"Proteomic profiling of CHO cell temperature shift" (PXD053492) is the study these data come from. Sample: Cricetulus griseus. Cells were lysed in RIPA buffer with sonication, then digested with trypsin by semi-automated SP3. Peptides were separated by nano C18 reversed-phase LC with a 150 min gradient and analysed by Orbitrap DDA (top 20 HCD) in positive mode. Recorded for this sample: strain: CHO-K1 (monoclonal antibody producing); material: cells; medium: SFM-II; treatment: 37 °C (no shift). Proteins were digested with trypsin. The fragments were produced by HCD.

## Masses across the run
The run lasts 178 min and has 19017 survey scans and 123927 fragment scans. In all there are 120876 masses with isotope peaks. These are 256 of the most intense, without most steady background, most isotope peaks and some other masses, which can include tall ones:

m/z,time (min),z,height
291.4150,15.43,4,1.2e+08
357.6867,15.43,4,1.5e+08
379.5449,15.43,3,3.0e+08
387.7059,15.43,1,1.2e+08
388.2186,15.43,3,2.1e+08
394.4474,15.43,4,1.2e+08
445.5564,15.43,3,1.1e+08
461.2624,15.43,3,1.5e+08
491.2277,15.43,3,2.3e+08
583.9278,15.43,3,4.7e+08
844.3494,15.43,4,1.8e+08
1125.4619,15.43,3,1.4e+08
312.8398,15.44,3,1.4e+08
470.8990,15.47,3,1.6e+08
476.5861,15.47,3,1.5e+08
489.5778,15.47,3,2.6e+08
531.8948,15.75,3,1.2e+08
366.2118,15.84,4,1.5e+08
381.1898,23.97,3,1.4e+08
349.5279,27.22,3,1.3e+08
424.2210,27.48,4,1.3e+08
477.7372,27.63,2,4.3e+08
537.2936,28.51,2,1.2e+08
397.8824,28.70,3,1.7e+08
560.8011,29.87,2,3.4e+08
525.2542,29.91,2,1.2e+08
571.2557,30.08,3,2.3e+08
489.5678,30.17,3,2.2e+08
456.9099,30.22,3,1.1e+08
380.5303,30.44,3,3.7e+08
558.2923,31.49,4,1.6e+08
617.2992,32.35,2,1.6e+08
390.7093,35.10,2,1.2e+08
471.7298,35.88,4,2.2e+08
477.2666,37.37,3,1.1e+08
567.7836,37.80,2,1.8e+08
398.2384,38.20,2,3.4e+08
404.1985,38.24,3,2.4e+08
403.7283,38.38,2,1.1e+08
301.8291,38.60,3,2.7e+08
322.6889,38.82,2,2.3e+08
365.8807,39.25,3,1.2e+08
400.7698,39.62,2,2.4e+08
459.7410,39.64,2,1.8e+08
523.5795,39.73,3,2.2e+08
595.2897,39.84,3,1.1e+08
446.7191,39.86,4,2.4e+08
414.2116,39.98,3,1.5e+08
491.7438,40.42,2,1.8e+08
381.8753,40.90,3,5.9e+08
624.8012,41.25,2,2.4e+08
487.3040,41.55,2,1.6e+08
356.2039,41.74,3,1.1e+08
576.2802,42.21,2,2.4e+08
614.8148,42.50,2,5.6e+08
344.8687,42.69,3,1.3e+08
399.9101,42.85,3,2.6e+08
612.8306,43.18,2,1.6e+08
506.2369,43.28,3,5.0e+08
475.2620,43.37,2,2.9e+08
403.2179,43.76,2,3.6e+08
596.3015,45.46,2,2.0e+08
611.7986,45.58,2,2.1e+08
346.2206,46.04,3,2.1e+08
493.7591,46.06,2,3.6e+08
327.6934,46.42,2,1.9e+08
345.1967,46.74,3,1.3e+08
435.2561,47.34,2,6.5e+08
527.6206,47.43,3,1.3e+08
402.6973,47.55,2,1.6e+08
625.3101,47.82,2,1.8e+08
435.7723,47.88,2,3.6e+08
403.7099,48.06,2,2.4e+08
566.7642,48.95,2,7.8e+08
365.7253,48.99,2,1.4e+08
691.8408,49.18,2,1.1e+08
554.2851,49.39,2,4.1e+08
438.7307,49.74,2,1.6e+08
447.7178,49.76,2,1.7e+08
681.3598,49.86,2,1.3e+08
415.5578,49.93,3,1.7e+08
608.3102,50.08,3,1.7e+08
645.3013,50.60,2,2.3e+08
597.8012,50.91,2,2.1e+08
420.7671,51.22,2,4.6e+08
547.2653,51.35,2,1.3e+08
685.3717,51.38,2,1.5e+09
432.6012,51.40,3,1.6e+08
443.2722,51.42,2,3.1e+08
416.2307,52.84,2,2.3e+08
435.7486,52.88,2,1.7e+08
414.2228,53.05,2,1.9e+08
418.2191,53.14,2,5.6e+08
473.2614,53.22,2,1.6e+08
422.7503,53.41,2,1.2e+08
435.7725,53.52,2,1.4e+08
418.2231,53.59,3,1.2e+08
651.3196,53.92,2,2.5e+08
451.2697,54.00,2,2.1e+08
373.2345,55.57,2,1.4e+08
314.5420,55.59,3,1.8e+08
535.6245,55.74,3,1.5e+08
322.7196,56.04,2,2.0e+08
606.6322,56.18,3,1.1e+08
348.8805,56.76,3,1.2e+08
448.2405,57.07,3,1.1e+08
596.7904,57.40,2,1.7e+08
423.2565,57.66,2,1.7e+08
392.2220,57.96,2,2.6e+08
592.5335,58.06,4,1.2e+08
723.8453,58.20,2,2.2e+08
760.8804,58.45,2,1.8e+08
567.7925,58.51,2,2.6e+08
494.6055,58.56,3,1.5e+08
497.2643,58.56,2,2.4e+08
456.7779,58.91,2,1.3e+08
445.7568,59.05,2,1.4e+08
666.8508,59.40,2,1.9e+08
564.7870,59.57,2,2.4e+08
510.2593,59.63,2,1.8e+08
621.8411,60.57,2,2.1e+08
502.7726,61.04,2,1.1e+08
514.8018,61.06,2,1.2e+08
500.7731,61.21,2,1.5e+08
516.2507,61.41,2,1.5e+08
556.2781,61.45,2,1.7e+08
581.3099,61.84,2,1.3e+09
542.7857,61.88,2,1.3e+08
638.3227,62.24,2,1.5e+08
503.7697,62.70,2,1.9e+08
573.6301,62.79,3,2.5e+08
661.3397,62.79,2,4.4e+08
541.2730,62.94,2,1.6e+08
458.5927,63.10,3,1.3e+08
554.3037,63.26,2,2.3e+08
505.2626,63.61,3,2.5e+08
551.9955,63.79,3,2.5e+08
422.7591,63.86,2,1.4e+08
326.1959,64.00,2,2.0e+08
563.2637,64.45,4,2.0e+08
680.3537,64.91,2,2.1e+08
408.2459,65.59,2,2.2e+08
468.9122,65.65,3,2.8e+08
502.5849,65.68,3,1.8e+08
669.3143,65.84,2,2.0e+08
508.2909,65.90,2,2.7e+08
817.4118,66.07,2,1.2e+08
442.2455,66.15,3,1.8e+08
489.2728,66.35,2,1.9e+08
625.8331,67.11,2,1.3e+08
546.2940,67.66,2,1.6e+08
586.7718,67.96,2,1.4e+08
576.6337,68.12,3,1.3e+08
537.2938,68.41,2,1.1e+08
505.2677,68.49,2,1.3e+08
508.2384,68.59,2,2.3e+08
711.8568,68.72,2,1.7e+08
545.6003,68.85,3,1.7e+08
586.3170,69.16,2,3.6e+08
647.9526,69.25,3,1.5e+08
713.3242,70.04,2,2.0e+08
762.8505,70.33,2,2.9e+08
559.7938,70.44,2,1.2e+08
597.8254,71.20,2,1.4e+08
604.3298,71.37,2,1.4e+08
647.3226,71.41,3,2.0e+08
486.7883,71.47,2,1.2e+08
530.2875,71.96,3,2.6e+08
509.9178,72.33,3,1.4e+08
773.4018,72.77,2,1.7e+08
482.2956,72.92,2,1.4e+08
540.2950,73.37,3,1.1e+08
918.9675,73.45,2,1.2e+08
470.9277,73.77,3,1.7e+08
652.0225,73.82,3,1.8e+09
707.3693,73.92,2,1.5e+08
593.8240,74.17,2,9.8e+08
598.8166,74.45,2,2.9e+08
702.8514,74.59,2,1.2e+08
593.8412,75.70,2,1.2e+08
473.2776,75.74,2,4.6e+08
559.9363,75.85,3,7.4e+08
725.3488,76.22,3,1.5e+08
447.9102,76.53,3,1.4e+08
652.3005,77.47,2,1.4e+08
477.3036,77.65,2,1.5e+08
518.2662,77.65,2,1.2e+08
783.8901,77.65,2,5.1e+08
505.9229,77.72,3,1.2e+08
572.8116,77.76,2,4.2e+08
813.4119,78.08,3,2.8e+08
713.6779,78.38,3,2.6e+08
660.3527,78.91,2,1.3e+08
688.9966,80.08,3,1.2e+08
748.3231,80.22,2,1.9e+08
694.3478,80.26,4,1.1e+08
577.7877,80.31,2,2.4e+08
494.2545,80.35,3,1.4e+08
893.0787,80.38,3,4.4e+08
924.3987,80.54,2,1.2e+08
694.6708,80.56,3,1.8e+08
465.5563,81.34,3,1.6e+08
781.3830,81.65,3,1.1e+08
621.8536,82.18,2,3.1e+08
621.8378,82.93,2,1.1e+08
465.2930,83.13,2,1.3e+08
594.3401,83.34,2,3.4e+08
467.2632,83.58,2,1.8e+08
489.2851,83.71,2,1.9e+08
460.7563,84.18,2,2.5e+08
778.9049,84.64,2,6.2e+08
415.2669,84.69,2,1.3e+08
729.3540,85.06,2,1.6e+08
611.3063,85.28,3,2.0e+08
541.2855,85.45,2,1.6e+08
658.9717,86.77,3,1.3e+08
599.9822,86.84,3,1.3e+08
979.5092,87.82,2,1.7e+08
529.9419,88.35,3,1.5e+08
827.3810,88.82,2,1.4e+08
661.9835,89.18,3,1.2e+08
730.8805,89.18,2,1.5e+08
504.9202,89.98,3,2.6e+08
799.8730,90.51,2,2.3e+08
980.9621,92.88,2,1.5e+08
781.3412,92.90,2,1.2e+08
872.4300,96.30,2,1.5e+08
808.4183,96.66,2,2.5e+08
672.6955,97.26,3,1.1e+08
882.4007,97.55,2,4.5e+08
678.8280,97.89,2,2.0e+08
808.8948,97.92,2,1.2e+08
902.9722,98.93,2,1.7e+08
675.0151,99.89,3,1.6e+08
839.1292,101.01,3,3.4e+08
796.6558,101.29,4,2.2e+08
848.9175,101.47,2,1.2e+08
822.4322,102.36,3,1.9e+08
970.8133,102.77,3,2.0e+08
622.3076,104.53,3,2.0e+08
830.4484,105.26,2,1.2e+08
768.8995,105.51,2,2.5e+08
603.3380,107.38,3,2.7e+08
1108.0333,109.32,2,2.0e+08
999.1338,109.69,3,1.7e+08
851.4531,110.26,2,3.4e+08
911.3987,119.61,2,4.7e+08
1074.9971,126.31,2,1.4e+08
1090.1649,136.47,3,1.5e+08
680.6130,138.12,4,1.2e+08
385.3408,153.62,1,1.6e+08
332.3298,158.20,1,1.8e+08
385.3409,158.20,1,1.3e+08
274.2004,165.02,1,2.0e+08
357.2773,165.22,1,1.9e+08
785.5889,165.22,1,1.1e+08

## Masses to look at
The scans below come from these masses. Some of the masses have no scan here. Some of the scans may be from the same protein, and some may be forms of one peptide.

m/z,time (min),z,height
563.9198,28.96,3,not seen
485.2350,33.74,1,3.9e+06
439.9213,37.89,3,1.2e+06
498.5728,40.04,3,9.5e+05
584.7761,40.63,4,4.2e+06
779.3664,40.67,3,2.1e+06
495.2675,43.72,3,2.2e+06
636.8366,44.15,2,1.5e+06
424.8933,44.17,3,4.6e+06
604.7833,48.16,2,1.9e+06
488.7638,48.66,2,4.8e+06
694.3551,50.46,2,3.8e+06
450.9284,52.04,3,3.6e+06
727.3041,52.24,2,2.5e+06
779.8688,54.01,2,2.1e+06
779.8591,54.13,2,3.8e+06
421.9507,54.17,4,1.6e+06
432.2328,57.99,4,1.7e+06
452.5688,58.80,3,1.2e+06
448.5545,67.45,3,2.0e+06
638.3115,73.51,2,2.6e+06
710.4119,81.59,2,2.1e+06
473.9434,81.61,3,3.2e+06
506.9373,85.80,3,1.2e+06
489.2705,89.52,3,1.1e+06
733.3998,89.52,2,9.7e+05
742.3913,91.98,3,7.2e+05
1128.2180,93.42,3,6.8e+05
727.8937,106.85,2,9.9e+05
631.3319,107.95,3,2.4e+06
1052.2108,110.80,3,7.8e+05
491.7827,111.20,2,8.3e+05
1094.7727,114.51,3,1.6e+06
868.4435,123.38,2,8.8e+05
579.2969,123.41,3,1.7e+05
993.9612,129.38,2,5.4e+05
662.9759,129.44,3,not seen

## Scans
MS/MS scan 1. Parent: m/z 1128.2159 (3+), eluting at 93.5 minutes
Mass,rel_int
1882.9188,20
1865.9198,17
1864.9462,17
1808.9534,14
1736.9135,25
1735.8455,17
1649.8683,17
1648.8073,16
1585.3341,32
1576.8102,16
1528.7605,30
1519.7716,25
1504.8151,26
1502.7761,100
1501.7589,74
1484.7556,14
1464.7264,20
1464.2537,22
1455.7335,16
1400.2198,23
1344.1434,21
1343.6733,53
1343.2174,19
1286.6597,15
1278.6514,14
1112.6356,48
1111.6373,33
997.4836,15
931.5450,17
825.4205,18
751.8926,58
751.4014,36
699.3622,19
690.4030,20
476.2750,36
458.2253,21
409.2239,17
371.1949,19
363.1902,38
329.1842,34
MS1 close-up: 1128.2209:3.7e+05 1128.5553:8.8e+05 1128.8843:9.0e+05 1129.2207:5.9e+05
Marked peaks:
363.19 y3
476.28 y4
690.40 y6
931.55 y8
1501.76 y13
751.40 y13++
1735.85 y15
329.18 b3
458.23 b4
699.36 b6
1484.76 y13-NH3
371.19 internal QIE
Possible peptides: {"SQIEQLNQQNHQQASFPSQEELQTIISEK": "probable, 90%"}

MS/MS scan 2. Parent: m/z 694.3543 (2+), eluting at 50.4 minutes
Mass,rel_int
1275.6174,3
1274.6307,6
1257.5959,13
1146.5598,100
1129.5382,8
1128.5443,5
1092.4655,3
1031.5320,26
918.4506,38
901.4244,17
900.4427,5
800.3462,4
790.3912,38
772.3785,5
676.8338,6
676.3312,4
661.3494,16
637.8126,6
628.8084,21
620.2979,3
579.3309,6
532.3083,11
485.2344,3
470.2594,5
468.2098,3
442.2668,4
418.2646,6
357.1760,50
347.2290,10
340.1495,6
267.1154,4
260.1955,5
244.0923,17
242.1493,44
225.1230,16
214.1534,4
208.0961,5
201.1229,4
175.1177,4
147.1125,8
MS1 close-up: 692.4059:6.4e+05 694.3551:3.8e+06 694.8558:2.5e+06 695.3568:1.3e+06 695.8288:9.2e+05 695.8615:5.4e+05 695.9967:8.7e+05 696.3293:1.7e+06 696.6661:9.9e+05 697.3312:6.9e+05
Marked peaks:
147.11 y1
260.20 y2
347.23 y3
418.26 y4
532.31 y5
661.35 y6
790.39 y7
918.45 y8
1031.53 y9
1146.56 y10
637.81 y11++
242.15 b2
357.18 b3
470.26 b4
772.38 y7-H2O
900.44 y8-H2O
901.42 y8-NH3
1128.54 y10-H2O
1129.54 y10-NH3
1257.60 y11-NH3
628.81 y11-H2O++
225.12 b2-NH3
340.15 b3-NH3
214.15 a2
442.27 a4
201.12 internal SL
244.09 internal QD
485.23 internal QDLQ
Possible peptides: {"IQDLQEENASLK": "secure, 99%"}

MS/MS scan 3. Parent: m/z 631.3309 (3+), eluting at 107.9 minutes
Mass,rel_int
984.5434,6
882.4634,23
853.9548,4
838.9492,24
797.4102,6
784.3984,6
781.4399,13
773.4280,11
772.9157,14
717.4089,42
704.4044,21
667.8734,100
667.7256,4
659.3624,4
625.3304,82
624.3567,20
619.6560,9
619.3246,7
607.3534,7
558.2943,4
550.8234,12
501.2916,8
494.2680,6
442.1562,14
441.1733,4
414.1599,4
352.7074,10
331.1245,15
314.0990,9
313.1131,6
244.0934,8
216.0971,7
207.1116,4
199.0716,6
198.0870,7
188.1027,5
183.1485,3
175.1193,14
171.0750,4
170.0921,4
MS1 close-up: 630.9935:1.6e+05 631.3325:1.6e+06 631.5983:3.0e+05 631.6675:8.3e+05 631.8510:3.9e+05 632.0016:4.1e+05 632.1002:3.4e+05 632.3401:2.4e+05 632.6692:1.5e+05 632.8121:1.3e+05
Marked peaks:
175.12 y1
501.29 y8++
550.82 y9++
624.36 y10++
667.87 y11++
717.41 y12++
781.44 y13++
838.95 y14++
882.46 y15++
216.10 b2
331.12 b3
984.54 y8-NH3
659.36 y11-NH3++
772.92 y13-NH3++
198.09 b2-H2O
199.07 b2-NH3
313.11 b3-H2O
314.10 b3-NH3
441.17 b4-H2O
442.16 b4-NH3
188.10 a2
625.33 p-H2O+++
244.09 internal DQ
Possible peptides: {"QSDQVSFVSLVEELRR": "secure, 99%"}

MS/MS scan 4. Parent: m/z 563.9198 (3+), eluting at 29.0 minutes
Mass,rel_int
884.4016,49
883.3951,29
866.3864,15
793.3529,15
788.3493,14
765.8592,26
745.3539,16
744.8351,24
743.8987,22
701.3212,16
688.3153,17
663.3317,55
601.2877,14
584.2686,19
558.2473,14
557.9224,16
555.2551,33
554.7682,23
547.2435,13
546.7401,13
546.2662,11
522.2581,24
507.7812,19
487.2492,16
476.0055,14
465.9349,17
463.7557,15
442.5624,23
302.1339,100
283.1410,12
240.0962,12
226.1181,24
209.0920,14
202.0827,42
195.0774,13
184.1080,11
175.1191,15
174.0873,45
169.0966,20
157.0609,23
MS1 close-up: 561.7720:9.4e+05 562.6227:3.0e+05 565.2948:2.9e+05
Marked peaks:
302.13 y3
487.25 y5
601.29 y6
688.32 y7
584.27 y12++
701.32 y14++
744.84 y15++
788.35 y16++
202.08 b2
174.09 a2
557.92 p-H2O+++
558.25 p-NH3+++
Possible peptides: {"NSSYAHGGLDSNGKPAD": "secure, 99%"}

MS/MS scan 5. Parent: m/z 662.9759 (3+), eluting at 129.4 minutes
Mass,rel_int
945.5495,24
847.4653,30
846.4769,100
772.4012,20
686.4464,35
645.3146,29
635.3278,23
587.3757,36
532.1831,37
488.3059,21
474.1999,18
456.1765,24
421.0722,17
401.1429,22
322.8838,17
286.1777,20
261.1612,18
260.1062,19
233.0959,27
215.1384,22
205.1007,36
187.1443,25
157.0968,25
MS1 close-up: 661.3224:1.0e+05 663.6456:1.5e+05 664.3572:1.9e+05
Marked peaks:
187.14 y3++
488.31 y4
587.38 y5
686.45 y6
846.48 y7
945.55 y8
233.10 b2
205.10 a2
260.11 internal VC(cam)
474.20 internal C(cam)VVD
Possible peptides: {"TMMFSEDEAVC(cam)VVDLLK": "probable, 90%"}

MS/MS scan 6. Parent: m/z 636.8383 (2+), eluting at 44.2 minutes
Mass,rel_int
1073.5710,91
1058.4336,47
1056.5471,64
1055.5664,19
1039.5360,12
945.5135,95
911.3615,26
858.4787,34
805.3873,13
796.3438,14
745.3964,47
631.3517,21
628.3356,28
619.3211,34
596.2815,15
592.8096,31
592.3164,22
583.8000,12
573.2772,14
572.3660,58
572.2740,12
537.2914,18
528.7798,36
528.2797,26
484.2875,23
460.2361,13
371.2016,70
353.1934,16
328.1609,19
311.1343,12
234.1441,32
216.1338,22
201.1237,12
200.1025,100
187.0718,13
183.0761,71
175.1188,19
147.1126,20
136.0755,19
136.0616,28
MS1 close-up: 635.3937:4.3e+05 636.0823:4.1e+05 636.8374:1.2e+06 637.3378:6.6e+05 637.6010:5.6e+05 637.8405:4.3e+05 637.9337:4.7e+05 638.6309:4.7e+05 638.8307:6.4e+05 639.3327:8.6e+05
Marked peaks:
147.11 y1
234.14 y2
371.20 y3
484.29 y4
631.35 y5
745.40 y6
858.48 y7
945.51 y8
1073.57 y9
537.29 y9++
200.10 b2
328.16 b3
528.28 b5
1039.54 b9
216.13 y2-H2O
353.19 y3-H2O
1055.57 y9-H2O
1056.55 y9-NH3
528.78 y9-NH3++
592.32 y10-H2O++
592.81 y10-NH3++
183.08 b2-NH3
311.13 b3-NH3
201.12 internal SL
Possible peptides: {"AQQSLNFIHSK": "secure, 99%"}

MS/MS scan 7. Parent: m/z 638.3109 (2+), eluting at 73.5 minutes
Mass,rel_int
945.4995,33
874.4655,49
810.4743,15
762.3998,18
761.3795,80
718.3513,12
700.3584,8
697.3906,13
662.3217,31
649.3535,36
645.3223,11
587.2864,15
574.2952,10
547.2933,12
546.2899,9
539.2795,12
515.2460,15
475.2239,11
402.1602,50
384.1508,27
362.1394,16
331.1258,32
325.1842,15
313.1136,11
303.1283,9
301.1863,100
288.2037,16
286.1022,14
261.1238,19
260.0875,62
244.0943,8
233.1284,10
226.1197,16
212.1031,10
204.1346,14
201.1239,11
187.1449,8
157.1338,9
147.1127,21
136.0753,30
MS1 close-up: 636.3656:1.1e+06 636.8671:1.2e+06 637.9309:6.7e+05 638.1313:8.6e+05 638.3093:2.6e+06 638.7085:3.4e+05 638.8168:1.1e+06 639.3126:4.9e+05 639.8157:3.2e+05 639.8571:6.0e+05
Marked peaks: nothing assigned
Possible peptides: no confident match

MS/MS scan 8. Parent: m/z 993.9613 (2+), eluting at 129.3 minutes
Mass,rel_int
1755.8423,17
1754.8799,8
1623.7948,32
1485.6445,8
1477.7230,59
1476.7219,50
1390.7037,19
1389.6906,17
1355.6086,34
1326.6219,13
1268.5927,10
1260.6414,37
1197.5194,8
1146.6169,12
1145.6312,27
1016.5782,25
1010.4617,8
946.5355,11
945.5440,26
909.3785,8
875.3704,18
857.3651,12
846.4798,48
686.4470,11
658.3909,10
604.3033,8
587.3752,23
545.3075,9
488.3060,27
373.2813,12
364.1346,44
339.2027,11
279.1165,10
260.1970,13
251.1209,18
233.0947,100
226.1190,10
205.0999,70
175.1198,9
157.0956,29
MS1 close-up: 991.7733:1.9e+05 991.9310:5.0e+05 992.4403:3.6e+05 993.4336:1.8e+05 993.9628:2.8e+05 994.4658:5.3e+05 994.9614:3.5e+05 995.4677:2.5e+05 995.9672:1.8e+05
Same neutral mass as scan 5, in a different charge state and at about the same time. Recurring here: that scan's b2, y4, y5, y6, y7 and y8.
Marked peaks:
260.20 y2
373.28 y3
488.31 y4
587.38 y5
686.45 y6
846.48 y7
945.54 y8
1016.58 y9
1145.63 y10
1260.64 y11
1389.69 y12
1476.72 y13
1623.79 y14
233.09 b2
364.13 b3
205.10 a2
251.12 internal MF-CO
279.12 internal MF
1390.70 y12 13C
1477.72 y13 13C
Possible peptides: {"TMMFSEDEAVC(cam)VVDLLK": "secure, 99%"}

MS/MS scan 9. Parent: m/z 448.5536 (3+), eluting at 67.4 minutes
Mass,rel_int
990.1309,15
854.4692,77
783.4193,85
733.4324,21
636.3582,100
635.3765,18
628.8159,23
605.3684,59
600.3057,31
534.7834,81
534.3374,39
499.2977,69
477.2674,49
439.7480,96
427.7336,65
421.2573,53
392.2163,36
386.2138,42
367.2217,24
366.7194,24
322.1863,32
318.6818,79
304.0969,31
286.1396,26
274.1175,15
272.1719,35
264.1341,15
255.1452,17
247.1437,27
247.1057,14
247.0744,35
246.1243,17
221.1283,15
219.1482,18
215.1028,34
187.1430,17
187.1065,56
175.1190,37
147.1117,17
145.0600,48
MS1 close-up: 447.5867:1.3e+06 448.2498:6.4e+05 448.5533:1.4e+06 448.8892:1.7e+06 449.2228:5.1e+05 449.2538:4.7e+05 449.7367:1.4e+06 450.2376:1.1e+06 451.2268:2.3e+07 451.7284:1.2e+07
Marked peaks:
175.12 y1
272.17 y2
386.21 y3
499.30 y4
636.36 y5
318.68 y5++
783.42 y6
392.22 y6++
854.47 y7
427.73 y7++
477.27 y8++
534.78 y9++
600.31 y10++
628.82 y11++
145.06 b2
255.15 y2-NH3
187.11 internal DV-CO
215.10 internal DV
247.07 internal MD
286.14 internal DVA
304.10 internal GMD
Possible peptides: {"SGMDVAFHLNPR": "secure, 99%"}

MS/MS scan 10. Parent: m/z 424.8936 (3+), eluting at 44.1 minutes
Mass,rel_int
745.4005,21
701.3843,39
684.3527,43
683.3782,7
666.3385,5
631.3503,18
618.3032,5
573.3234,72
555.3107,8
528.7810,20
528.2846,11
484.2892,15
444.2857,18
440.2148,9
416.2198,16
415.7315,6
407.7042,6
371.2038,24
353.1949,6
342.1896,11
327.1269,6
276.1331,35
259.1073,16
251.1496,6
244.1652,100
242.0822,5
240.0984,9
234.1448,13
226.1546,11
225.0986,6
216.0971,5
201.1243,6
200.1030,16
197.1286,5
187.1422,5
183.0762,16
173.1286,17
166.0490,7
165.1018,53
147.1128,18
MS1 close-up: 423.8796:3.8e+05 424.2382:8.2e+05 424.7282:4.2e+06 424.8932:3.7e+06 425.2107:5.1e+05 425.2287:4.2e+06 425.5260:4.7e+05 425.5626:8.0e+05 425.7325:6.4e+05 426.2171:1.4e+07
Same neutral mass as scan 6, in a different charge state and at about the same time. The peaks in common include that scan's b2, y1, y2, y3, y4, y5 and y6.
Marked peaks:
147.11 y1
234.14 y2
371.20 y3
484.29 y4
631.35 y5
745.40 y6
200.10 b2
353.19 y3-H2O
528.78 y9-NH3++
183.08 b2-NH3
Possible peptides: {"AQQSLNFIHSK": "secure, 99%"}

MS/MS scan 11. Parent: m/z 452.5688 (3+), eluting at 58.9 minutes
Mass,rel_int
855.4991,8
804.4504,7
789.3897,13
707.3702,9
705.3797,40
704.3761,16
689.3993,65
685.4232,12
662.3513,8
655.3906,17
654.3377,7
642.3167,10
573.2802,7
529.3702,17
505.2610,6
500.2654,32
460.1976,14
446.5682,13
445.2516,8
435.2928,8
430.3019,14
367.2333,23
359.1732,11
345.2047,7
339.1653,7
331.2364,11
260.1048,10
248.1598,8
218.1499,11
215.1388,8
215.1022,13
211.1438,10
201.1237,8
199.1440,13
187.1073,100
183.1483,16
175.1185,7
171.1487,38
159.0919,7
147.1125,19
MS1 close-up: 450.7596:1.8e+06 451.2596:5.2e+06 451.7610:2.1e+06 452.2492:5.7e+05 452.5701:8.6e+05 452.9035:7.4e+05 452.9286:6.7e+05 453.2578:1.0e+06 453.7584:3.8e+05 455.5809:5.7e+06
Marked peaks:
147.11 y1
248.16 y2
505.26 y4
642.32 y5
789.39 y6
500.27 y8++
339.17 b3-H2O
446.57 p-H2O+++
Possible peptides: {"QDIPLFHQETK": "secure, 99%"}

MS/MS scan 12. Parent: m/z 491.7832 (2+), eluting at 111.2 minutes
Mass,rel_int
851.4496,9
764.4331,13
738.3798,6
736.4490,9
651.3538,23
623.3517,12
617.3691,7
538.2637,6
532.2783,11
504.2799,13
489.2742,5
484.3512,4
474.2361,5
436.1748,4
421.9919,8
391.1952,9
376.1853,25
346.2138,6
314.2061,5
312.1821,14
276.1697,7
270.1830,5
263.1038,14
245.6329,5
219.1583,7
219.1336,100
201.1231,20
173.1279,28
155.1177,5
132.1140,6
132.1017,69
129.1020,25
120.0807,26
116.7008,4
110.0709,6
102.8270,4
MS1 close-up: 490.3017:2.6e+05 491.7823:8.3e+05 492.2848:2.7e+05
Marked peaks:
132.10 y1
219.13 y2
276.17 b2
391.20 b3
538.26 b4
651.35 b5
764.43 b6
201.12 y2-H2O
314.21 y3-H2O
623.35 a5
263.10 internal DF
376.19 internal DFL
504.28 internal KDFL
120.08 imm F
Possible peptides: {"FKDFLLSL": "secure, 99%"}

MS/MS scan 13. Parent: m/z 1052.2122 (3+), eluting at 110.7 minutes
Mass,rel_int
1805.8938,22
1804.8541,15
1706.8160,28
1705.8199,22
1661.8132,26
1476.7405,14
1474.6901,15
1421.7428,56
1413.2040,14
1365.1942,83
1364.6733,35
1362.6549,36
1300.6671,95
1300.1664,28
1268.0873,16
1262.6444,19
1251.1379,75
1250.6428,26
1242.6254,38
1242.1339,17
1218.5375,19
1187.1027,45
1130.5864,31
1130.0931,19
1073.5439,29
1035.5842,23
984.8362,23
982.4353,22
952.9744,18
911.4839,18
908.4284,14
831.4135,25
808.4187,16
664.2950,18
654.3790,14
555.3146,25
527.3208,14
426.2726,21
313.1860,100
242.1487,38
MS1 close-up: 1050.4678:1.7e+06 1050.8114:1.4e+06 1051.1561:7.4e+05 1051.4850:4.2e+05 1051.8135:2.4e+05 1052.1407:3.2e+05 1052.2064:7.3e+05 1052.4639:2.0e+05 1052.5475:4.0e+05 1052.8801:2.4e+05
Marked peaks:
664.30 y5
908.43 y7
1362.65 y11
1705.82 y14
1804.85 y15
1073.54 y18++
1130.09 y19++
1187.10 y20++
1251.14 y21++
1300.67 y22++
1365.19 y23++
1421.74 y24++
313.19 b3
426.27 b4
555.31 b5
654.38 b6
1242.13 y21-H2O++
1242.63 y21-NH3++
1413.20 y24-NH3++
1476.74 y25-H2O++
527.32 a5
1130.59 y19++ 13C
1706.82 y14 13C
Possible peptides: {"ALQLEVQNLQ(deam)IVVSQQPNKDIMEQMEK": "favoured, 65%", "ALQLEVQN(deam)LQIVVSQQPNKDIMEQMEK": "outside chance, 5%", "ALQLEVQNLQIVVSQQ(deam)PNKDIMEQMEK": "outside chance, 5%", "ALQLEVQNLQIVVSQ(deam)QPNKDIMEQMEK": "outside chance, 5%"}
Positional isomers that this scan does not fully resolve.

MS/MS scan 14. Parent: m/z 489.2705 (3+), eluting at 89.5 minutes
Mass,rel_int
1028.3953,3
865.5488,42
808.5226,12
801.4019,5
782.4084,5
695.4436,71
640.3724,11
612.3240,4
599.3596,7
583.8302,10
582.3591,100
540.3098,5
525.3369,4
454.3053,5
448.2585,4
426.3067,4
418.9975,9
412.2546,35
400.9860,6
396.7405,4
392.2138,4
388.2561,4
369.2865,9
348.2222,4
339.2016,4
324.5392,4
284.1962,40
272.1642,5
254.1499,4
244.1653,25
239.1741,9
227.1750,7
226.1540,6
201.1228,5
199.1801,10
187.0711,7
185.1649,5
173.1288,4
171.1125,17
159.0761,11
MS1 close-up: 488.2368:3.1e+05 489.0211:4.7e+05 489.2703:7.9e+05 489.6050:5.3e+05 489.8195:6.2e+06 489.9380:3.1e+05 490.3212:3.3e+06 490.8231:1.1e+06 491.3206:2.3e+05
Marked peaks:
782.41 y6
448.26 y7++
540.31 y9++
583.83 y10++
640.37 y11++
187.07 b2
159.08 a2
272.16 a3
Possible peptides: {"GELSALLHQLQEK": "probable, 90%"}
Likely interfering peptide: LGLLGLPAPK, 2+, precursor 489.82. Ions: b2 171.11, y2 244.17, b3 284.20, y4 412.25, b5 454.31, y5 525.34, y6 582.36, y7 695.44, y9 865.55

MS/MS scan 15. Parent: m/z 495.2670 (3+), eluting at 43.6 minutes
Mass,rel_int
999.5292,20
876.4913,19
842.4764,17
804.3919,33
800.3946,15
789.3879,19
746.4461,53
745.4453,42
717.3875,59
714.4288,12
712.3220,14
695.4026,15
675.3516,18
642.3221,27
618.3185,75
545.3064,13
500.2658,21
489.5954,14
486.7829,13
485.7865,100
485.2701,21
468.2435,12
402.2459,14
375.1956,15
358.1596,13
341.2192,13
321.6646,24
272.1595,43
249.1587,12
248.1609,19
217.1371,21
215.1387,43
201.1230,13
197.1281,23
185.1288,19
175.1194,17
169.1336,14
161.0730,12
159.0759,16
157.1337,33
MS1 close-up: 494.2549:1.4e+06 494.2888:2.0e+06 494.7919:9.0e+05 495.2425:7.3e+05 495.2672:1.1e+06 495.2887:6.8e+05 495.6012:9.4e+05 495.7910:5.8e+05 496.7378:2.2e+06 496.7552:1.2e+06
Against scan 11, the neutral mass is about 128.09 Da heavier. The peaks in common include that scan's y2, y5, y6 and y8++.
Marked peaks:
248.16 y2
642.32 y5
321.66 y5++
789.39 y6
999.53 y8
500.27 y8++
485.27 b4
695.40 b6
842.48 b7
468.24 b4-NH3
489.60 p-NH3+++
Possible peptides: {"KQDIPLFHQETK": "probable, 90%"}

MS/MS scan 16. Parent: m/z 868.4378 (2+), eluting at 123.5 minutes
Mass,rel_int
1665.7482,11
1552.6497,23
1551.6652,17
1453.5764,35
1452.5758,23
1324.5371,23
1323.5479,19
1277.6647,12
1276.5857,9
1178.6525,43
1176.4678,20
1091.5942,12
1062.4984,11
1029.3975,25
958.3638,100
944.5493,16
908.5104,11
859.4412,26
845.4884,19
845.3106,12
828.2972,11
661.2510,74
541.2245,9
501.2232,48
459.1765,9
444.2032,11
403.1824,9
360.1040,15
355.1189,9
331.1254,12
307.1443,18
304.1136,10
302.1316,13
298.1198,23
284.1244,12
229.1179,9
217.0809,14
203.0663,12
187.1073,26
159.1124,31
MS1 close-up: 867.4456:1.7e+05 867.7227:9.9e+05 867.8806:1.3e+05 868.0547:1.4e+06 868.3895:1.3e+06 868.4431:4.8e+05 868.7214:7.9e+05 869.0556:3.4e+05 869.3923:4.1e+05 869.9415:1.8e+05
Marked peaks:
845.49 y7
944.55 y8
1091.59 y9
1178.65 y10
331.13 b3
459.18 b4
541.22 b5-NH3
859.44 p-H2O++
Possible peptides: {"QSDQVSFVSLVEELR": "probable, 90%"}

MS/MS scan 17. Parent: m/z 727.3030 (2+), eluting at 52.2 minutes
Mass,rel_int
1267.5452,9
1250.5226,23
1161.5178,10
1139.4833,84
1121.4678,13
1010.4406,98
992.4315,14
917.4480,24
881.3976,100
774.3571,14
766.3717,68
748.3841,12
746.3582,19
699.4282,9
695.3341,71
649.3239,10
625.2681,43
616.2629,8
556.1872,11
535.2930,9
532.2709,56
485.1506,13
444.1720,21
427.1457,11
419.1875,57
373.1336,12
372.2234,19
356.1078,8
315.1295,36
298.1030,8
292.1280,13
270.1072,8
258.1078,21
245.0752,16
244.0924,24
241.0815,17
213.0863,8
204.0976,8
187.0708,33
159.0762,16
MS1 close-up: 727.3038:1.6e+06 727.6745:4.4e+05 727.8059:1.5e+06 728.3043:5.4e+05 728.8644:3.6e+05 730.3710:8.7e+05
Marked peaks:
419.19 y3
532.27 y4
695.33 y5
766.37 y6
881.40 y7
1010.44 y8
1139.48 y9
1267.55 y10
187.07 b2
315.13 b3
444.17 b4
245.08 y2-H2O
992.43 y8-H2O
1121.47 y9-H2O
1250.52 y10-NH3
625.27 y10-H2O++
298.10 b3-NH3
427.15 b4-NH3
556.19 b5-NH3
159.08 a2
244.09 internal DQ
258.11 internal QE
373.13 internal DQE
Possible peptides: {"ADQEEDAYLRED": "secure, 99%"}

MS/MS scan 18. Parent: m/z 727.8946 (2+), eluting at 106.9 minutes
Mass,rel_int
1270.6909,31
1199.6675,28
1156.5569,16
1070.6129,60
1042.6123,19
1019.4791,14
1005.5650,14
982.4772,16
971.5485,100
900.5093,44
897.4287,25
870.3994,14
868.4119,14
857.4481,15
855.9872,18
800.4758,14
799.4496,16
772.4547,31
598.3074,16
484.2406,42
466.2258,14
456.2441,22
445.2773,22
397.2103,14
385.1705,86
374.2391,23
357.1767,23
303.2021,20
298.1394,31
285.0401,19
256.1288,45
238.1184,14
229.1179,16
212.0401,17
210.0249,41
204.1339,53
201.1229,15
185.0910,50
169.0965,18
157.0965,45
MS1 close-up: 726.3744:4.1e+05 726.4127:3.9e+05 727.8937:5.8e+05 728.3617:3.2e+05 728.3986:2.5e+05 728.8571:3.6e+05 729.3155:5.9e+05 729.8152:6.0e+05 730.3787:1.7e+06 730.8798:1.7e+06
Marked peaks:
204.13 y2
303.20 y3
374.24 y4
445.28 y5
772.45 y8
900.51 y9
971.55 y10
1070.61 y11
1199.67 y12
1270.69 y13
185.09 b2
256.13 b3
385.17 b4
484.24 b5
897.43 b9
238.12 b3-H2O
466.23 b5-H2O
157.10 a2
357.18 a4
456.24 a5
169.10 internal PA
201.12 internal EV-CO
229.12 internal EV
298.14 internal PAE
397.21 internal PAEV
Possible peptides: {"SPAEVAQDVLAAVGK": "secure, 99%"}

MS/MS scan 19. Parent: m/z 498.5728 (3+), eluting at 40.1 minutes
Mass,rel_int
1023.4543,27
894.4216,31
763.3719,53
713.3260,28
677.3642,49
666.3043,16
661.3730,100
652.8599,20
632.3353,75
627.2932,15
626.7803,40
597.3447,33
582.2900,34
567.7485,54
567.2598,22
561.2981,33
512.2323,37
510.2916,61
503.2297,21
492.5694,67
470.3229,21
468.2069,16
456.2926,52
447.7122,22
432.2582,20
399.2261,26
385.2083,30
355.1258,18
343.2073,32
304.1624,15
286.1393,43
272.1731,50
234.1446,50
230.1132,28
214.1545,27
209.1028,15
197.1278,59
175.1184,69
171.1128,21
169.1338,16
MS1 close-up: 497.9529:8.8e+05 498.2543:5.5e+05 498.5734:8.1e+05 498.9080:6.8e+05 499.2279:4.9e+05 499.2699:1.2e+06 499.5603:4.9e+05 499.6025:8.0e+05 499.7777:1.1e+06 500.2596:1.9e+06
Marked peaks:
175.12 y1
304.16 y2
432.26 y3
561.30 y4
632.34 y5
763.37 y6
894.42 y7
447.71 y7++
1023.45 y8
512.23 y8++
626.78 y10++
503.23 y8-H2O++
567.26 y9-H2O++
567.75 y9-NH3++
582.29 b5-H2O
713.33 b6-H2O
214.15 a2
492.57 p-H2O+++
230.11 internal TQ
Possible peptides: {"QLTQEMMAEKER": "secure, 99%"}

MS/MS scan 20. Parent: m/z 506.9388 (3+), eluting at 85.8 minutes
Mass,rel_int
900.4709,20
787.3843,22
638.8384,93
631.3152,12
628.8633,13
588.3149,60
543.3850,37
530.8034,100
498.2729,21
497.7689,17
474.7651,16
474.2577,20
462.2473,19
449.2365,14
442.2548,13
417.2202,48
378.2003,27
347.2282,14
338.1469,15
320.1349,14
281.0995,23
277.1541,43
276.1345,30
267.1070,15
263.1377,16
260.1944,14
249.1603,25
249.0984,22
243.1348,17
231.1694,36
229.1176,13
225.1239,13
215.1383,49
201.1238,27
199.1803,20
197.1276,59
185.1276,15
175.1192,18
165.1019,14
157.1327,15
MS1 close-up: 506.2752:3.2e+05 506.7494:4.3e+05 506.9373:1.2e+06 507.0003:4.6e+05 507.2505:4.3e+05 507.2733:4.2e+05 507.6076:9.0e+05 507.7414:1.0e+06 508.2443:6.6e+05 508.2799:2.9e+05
Marked peaks:
260.19 y2
347.23 y3
462.25 y4
474.26 y8++
530.80 y9++
588.31 y10++
638.84 y11++
243.13 b2
225.12 b2-H2O
215.14 a2
Possible peptides: {"ELTDLRSELDSLK": "secure, 99%"}

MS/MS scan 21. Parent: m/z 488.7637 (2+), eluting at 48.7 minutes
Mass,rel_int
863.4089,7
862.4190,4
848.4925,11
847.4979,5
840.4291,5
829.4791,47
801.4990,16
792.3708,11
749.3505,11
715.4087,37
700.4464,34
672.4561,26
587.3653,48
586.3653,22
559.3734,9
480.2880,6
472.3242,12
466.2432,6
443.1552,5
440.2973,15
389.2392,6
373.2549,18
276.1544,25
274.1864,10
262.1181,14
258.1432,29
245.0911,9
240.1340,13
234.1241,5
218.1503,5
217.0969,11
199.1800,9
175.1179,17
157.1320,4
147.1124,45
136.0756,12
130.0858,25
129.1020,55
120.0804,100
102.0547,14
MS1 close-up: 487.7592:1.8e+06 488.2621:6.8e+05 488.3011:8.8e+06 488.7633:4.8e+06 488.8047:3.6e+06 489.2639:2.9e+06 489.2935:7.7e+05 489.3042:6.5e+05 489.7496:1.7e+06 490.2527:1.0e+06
Marked peaks:
175.12 y1
274.19 y2
373.25 y3
472.32 y4
586.37 y5
715.41 y6
262.12 b2
245.09 b2-NH3
234.12 a2
102.05 imm E
120.08 imm F
Possible peptides: {"FNENVVVR": "secure, 99%"}
Likely interfering peptide: RVAIFIEK, 2+, precursor 488.30. Ions: y1 147.11, y2 276.15, y3 389.24, b4 440.30, b5 587.37, b6 700.45

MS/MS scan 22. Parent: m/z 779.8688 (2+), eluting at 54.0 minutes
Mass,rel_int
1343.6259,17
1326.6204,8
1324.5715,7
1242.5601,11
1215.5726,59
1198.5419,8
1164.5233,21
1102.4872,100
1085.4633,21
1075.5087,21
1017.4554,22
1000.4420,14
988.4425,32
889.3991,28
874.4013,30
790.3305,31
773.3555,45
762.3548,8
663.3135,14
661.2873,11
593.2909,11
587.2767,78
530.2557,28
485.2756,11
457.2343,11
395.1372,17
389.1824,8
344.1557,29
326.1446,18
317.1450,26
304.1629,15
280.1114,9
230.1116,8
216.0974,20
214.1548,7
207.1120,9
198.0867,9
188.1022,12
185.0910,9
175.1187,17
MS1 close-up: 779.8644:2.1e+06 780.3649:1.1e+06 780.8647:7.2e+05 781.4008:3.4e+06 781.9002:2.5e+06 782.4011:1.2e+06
Marked peaks:
175.12 y1
304.16 y2
530.26 y4
587.28 y5
773.36 y6
874.40 y7
988.44 y8
1102.49 y9
1215.57 y10
1343.63 y11
216.10 b2
344.16 b3
457.23 b4
1085.46 y9-NH3
1198.54 y10-NH3
663.31 y11-H2O++
198.09 b2-H2O
326.14 b3-H2O
188.10 a2
230.11 internal TQ
Possible peptides: {"NTQINNTWGPEER": "probable, 90%"}

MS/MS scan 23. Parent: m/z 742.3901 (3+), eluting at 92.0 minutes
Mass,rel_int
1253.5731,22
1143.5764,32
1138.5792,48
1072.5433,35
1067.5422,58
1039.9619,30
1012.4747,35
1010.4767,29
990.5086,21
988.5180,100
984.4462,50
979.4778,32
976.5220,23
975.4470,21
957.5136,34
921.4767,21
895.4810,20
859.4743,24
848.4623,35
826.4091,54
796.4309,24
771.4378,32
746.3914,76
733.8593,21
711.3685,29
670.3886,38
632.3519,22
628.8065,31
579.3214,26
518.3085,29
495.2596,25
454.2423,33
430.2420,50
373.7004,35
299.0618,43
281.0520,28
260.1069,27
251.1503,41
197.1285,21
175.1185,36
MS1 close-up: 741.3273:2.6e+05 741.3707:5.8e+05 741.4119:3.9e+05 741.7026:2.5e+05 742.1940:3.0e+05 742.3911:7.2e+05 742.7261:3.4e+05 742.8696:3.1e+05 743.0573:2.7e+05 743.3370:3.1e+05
Marked peaks:
454.24 y4
796.43 y7
1067.54 y10
1138.58 y11
251.15 b2
518.31 b5
632.35 b6
746.39 b7
373.70 b7++
859.47 b8
430.24 b8++
988.52 b9
Possible peptides: {"HLPGINNLEVAGDVQLTHVQA": "secure, 99%"}
Likely interfering peptide: GVGQADWTPDLGLR, 2+, precursor 742.88. Ions: y1 175.12, y6 670.39, y7 771.44, y8 957.51, y9 1072.54, y10 1143.58

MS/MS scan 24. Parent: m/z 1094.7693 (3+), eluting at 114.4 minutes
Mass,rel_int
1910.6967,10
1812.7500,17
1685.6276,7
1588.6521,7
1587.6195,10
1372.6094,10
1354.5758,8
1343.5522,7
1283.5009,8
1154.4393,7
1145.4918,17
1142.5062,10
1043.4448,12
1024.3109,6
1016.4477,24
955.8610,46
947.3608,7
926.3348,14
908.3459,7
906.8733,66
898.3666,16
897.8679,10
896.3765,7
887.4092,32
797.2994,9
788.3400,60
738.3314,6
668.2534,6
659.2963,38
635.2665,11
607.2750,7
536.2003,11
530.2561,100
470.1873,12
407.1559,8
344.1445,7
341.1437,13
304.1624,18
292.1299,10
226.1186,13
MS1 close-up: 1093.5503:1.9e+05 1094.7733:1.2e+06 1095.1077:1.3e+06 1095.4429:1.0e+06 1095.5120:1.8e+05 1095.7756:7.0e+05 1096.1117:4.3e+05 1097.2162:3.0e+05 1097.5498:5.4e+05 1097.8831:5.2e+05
Marked peaks:
304.16 y2
530.26 y4
659.30 y5
788.34 y6
887.41 y7
1016.45 y8
1145.49 y9
1685.63 y13
1910.70 y15
955.86 y15++
292.13 b2
407.16 b3
536.20 b4
635.27 b5
896.38 b8
1043.44 b9
1142.51 b10
1372.61 b12
1343.55 y11-H3PO4
1587.62 y13-H3PO4
1812.75 y15-H3PO4
906.87 y15-H3PO4++
947.36 y15-NH3++
1354.58 b12-H2O
607.28 a5
226.12 internal PQ
341.14 internal PQD
344.14 internal DEV
470.19 internal EPQD
Possible peptides: {"YQDEVFGGFVTEPQDES(ph)EEEVEEPEER": "secure, 98%"}

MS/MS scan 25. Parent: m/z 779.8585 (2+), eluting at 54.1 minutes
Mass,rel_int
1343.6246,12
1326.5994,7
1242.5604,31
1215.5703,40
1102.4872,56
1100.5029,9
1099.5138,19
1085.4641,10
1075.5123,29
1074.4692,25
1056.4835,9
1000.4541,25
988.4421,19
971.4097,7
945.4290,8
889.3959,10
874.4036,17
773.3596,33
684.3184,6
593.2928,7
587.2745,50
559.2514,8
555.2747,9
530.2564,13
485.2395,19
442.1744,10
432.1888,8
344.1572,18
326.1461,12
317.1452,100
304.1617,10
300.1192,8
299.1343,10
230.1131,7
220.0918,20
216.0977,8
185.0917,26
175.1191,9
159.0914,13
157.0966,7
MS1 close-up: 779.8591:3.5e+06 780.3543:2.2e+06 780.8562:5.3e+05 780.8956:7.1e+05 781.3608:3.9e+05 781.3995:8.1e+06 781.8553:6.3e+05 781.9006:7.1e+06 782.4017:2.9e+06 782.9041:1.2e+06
Same precursor as scan 22 and at about the same time. The peaks in common include scan 22's y4, y5, y6, y7, y8, y9, y10 and y11.
Marked peaks:
175.12 y1
304.16 y2
530.26 y4
587.27 y5
773.36 y6
874.40 y7
988.44 y8
1102.49 y9
1215.57 y10
1343.62 y11
216.10 b2
344.16 b3
971.41 y8-NH3
1085.46 y9-NH3
1326.60 y11-NH3
326.15 b3-H2O
230.11 internal TQ
159.09 imm W
Possible peptides: {"NTQINNTWGPEER": "secure, 99%"}

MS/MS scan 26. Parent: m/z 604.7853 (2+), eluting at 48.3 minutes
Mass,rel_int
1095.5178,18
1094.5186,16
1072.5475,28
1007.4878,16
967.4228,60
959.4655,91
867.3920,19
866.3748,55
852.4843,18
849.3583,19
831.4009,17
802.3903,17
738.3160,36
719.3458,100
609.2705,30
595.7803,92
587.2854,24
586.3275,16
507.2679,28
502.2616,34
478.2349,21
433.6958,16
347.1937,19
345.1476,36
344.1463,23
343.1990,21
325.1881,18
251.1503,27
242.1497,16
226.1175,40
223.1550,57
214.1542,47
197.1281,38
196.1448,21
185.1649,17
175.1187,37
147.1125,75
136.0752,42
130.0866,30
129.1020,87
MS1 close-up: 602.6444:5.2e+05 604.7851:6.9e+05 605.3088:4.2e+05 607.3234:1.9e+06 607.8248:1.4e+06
Relative to scan 19, the neutral mass is about 285.14 Da lighter. Shifted by that mass: that scan's y3 to 147.11 (y1 here), y5 to 347.19 (y3 here), y6 to 478.23 (y4 here), y7 to 609.27 (y5 here), y8 to 738.32 (y6 here).
Marked peaks:
147.11 y1
347.19 y3
478.23 y4
609.27 y5
738.32 y6
866.37 y7
433.70 y7++
967.42 y8
242.15 b2
343.20 b3
129.10 y1-H2O
130.09 y1-NH3
849.36 y7-NH3
325.19 b3-H2O
214.15 a2
595.78 p-H2O++
Possible peptides: {"QLTQEMMAEK": "secure, 99%"}

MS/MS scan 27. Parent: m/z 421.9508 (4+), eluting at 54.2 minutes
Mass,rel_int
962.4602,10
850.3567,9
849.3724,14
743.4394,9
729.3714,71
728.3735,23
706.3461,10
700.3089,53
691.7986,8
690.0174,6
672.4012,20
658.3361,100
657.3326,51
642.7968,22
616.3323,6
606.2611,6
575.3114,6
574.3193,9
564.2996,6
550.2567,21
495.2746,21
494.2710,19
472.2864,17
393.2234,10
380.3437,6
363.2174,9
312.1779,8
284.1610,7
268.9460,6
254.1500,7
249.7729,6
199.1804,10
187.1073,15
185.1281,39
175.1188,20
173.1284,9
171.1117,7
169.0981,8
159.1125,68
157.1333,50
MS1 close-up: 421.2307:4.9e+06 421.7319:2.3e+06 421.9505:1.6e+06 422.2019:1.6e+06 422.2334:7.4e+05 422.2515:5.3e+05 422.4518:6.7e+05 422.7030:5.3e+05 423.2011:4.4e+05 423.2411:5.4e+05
Marked peaks:
175.12 y1
312.18 y2
574.32 y4
849.37 y6
962.46 y7
550.26 y8++
642.80 y10++
700.31 y11++
187.11 b2
691.80 y11-NH3++
169.10 b2-H2O
159.11 a2
Possible peptides: {"VSVDGQHLC(cam)DYVHR": "secure, 99%"}

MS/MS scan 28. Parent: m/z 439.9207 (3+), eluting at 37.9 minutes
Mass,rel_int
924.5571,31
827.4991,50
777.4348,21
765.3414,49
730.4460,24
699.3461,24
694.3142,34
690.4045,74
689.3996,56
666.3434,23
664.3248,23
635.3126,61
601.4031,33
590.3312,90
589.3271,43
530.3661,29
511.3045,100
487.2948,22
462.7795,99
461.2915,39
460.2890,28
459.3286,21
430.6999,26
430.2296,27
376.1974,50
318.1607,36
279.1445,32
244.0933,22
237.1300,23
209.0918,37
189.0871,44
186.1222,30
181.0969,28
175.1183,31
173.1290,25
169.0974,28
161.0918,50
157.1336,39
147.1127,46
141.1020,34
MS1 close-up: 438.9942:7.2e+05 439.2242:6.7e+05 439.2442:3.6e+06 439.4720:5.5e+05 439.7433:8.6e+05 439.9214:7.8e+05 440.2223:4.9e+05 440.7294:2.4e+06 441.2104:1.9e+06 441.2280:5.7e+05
Marked peaks:
147.11 y1
459.33 y4
530.37 y5
601.40 y6
730.45 y7
827.50 y8
924.56 y9
462.78 y9++
511.30 y10++
209.09 b2-NH3
279.14 b3-H2O
376.20 b4-H2O
699.35 b7-H2O
Possible peptides: {"QPAPPPEAAALKK": "secure, 99%"}

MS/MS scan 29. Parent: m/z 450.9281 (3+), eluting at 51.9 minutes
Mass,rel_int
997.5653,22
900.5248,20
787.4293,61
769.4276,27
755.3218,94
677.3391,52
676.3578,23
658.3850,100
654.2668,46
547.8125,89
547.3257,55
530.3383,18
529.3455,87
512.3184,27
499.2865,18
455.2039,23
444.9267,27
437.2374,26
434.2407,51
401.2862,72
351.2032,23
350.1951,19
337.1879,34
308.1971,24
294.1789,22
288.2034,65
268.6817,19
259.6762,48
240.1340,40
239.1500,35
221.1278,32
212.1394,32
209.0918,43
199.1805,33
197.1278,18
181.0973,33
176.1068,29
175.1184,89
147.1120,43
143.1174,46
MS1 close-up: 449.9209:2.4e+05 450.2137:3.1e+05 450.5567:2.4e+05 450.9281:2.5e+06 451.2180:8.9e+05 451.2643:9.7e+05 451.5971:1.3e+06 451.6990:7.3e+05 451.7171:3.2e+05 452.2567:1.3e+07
Marked peaks:
175.12 y1
288.20 y2
401.29 y3
529.35 y4
658.39 y5
787.43 y6
997.57 y8
499.29 y8++
547.81 y9++
512.32 y4-NH3
239.15 b2-H2O
240.13 b2-NH3
337.19 b3-NH3
434.24 b4-NH3
547.33 b5-NH3
444.93 p-H2O+++
308.20 internal PPL
437.24 internal PPLE
Possible peptides: {"QKPPLEEQIIR": "secure, 99%"}

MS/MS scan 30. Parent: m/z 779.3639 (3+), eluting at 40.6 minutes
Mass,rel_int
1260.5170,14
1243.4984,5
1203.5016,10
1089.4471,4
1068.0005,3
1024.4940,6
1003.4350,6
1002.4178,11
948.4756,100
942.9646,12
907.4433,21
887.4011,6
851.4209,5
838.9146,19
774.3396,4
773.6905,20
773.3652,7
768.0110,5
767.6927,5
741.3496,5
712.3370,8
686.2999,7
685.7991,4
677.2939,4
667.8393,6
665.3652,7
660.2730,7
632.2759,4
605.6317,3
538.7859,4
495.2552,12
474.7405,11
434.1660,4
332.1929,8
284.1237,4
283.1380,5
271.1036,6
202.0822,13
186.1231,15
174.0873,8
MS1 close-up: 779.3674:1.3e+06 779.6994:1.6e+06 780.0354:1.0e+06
Compared with scan 4, the neutral mass is about 646.33 Da heavier. Shared peaks include that scan's b2. Shifted by that mass, divided by the ion's charge: scan 4's y3 to 948.48 (y9 here), y12++ to 907.44 (y18++ here), y14++ to 1024.49 (y20++ here), y15++ to 1068.00 (y21++ here).
Marked peaks:
332.19 y3
495.26 y4
665.37 y6
851.42 y8
948.48 y9
474.74 y9++
538.79 y10++
667.84 y13++
838.91 y17++
907.44 y18++
942.96 y19++
1024.49 y20++
1068.00 y21++
712.34 y21+++
741.35 y22+++
202.08 b2
660.27 b6
887.40 b9
1002.42 b10
1089.45 b11
1203.50 b12
1260.52 b13
271.10 b3-H2O
434.17 b4-H2O
1243.50 b13-NH3
685.80 b14-H2O++
686.30 b14-NH3++
174.09 a2
632.28 a6
773.37 p-H2O+++
773.69 p-NH3+++
186.12 internal GK
284.12 internal PAD
Possible peptides: {"NSSYAHGGLDSNGKPADAVYGQK": "secure, 99%"}

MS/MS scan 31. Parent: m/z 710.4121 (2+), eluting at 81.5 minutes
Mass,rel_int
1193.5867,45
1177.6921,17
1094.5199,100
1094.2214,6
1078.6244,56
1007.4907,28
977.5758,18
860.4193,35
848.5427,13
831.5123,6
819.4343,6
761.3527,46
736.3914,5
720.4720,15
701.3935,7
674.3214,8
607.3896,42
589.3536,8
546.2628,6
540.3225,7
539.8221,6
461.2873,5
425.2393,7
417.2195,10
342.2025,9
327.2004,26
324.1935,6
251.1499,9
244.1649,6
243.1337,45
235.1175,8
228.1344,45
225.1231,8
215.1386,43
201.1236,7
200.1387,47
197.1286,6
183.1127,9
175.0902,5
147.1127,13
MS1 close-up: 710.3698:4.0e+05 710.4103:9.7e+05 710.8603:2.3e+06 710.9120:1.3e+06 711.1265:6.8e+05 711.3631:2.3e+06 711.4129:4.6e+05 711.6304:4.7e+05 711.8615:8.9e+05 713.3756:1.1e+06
Marked peaks:
147.11 y1
607.39 y5
720.47 y6
848.54 y7
977.58 y8
1078.62 y9
1177.69 y10
589.35 y10++
243.13 b2
342.20 b3
831.51 y7-NH3
225.12 b2-H2O
324.19 b3-H2O
425.24 b4-H2O
215.14 a2
461.29 internal LPHL
Possible peptides: {"ELVTEQLPHLLK": "secure, 99%"}
Likely interfering peptide: NLVSFVSQEAGNR, 2+, precursor 710.86. Ions: b2 228.13, b3 327.20, y4 417.22, y5 546.26, y6 674.32, y7 761.35, y8 860.42, y9 1007.49, y10 1094.52, y11 1193.59

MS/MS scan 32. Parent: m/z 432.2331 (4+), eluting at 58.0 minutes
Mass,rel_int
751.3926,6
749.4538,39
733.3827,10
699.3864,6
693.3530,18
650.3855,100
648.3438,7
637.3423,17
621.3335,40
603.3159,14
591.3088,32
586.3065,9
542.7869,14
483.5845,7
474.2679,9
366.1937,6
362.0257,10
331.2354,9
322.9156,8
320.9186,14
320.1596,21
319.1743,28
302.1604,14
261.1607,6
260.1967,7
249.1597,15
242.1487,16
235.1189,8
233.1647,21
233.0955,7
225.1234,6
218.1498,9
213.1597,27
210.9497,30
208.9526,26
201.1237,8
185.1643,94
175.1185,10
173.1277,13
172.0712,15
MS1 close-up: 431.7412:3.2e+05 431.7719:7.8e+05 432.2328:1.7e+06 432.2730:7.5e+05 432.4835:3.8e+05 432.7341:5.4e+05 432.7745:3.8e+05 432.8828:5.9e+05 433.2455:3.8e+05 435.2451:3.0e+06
Marked peaks:
260.20 y2
542.79 y9++
591.31 y10++
733.38 y13++
261.16 b2
233.16 a2
Possible peptides: {"FIGNLPHEVDKSELK": "uncertain, 60%"}

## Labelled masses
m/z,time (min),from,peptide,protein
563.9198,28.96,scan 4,NSSYAHGGLDSNGKPAD,G3bp1
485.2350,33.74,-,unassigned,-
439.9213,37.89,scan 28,QPAPPPEAAALKK,Ktn1
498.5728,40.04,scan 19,QLTQEMMAEKER,Ktn1
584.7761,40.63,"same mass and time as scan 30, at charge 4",NSSYAHGGLDSNGKPADAVYGQK,G3bp1
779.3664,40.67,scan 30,NSSYAHGGLDSNGKPADAVYGQK,G3bp1
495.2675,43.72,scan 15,KQDIPLFHQETK,Ktn1
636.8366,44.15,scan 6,AQQSLNFIHSK,Ktn1
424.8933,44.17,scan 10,AQQSLNFIHSK,Ktn1
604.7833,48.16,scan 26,QLTQEMMAEK,Ktn1
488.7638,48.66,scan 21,FNENVVVR,Lgals9
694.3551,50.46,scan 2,IQDLQEENASLK,Ktn1
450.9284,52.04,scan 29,QKPPLEEQIIR,Ktn1
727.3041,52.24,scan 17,ADQEEDAYLRED,Diablo IAP-binding mitochondrial protein (A0A061IA34)
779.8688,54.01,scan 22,NTQINNTWGPEER,Lgals9
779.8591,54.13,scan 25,NTQINNTWGPEER,Lgals9
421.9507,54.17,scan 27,VSVDGQHLC(cam)DYVHR,Lgals9
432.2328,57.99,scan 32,FIGNLPHEVDKSELK (uncertain),"G3bp1, if the peptide is right"
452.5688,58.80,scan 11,QDIPLFHQETK,Ktn1
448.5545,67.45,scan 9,SGMDVAFHLNPR,Lgals9
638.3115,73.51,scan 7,unassigned,-
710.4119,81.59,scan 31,ELVTEQLPHLLK,Protein S100-A13 (A0A061IR84)
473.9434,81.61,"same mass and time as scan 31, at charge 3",ELVTEQLPHLLK,Protein S100-A13 (A0A061IR84)
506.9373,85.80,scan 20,ELTDLRSELDSLK,Ktn1
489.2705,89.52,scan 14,GELSALLHQLQEK,Ktn1
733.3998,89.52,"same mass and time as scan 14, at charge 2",GELSALLHQLQEK,Ktn1
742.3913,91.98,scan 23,HLPGINNLEVAGDVQLTHVQA,Lgals9
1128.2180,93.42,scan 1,SQIEQLNQQNHQQASFPSQEELQTIISEK,Ktn1
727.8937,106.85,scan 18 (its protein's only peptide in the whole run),SPAEVAQDVLAAVGK,Dhrs7b (rests on one peptide)
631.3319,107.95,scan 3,QSDQVSFVSLVEELRR,Ktn1
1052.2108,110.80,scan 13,ALQLEVQNLQ(deam)IVVSQQPNKDIMEQMEK (site uncertain),Ktn1
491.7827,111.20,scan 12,FKDFLLSL,Ktn1
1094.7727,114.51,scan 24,YQDEVFGGFVTEPQDES(ph)EEEVEEPEER,G3bp1
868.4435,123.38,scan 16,QSDQVSFVSLVEELR,Ktn1
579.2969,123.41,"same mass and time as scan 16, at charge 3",QSDQVSFVSLVEELR,Ktn1
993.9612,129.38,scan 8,TMMFSEDEAVC(cam)VVDLLK,Ktn1
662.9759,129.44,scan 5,TMMFSEDEAVC(cam)VVDLLK,Ktn1

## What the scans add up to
- Scans 1, 2, 3, 5, 6, 8, 10, 11, 12, 13, 14, 15, 16, 19, 20, 26, 28 and 29: 16 peptides of Kinectin 1 (Ktn1, A0A8C2MDD5). These scans cover residues 121-131, 151-163, 190-201, 284-291, 293-309, 325-337, 357-368, 709-735, 786-801, 897-908, 975-1003, 1006-1018 and 1285-1295 of its 1350 residues.
- Scans 4, 24 and 30: 3 peptides of Ras GTPase-activating protein-binding protein 1 (G3bp1, A0A9J7JVX0). These scans cover residues 37-59 and 133-159 of its 465 residues. Scan 32 may belong here too.
- Scans 9, 21, 22, 23, 25 and 27: 5 peptides of Galectin (Lgals9, A0A9J7GD15). These scans cover residues 257-289, 316-329 and 332-352 of its 352 residues.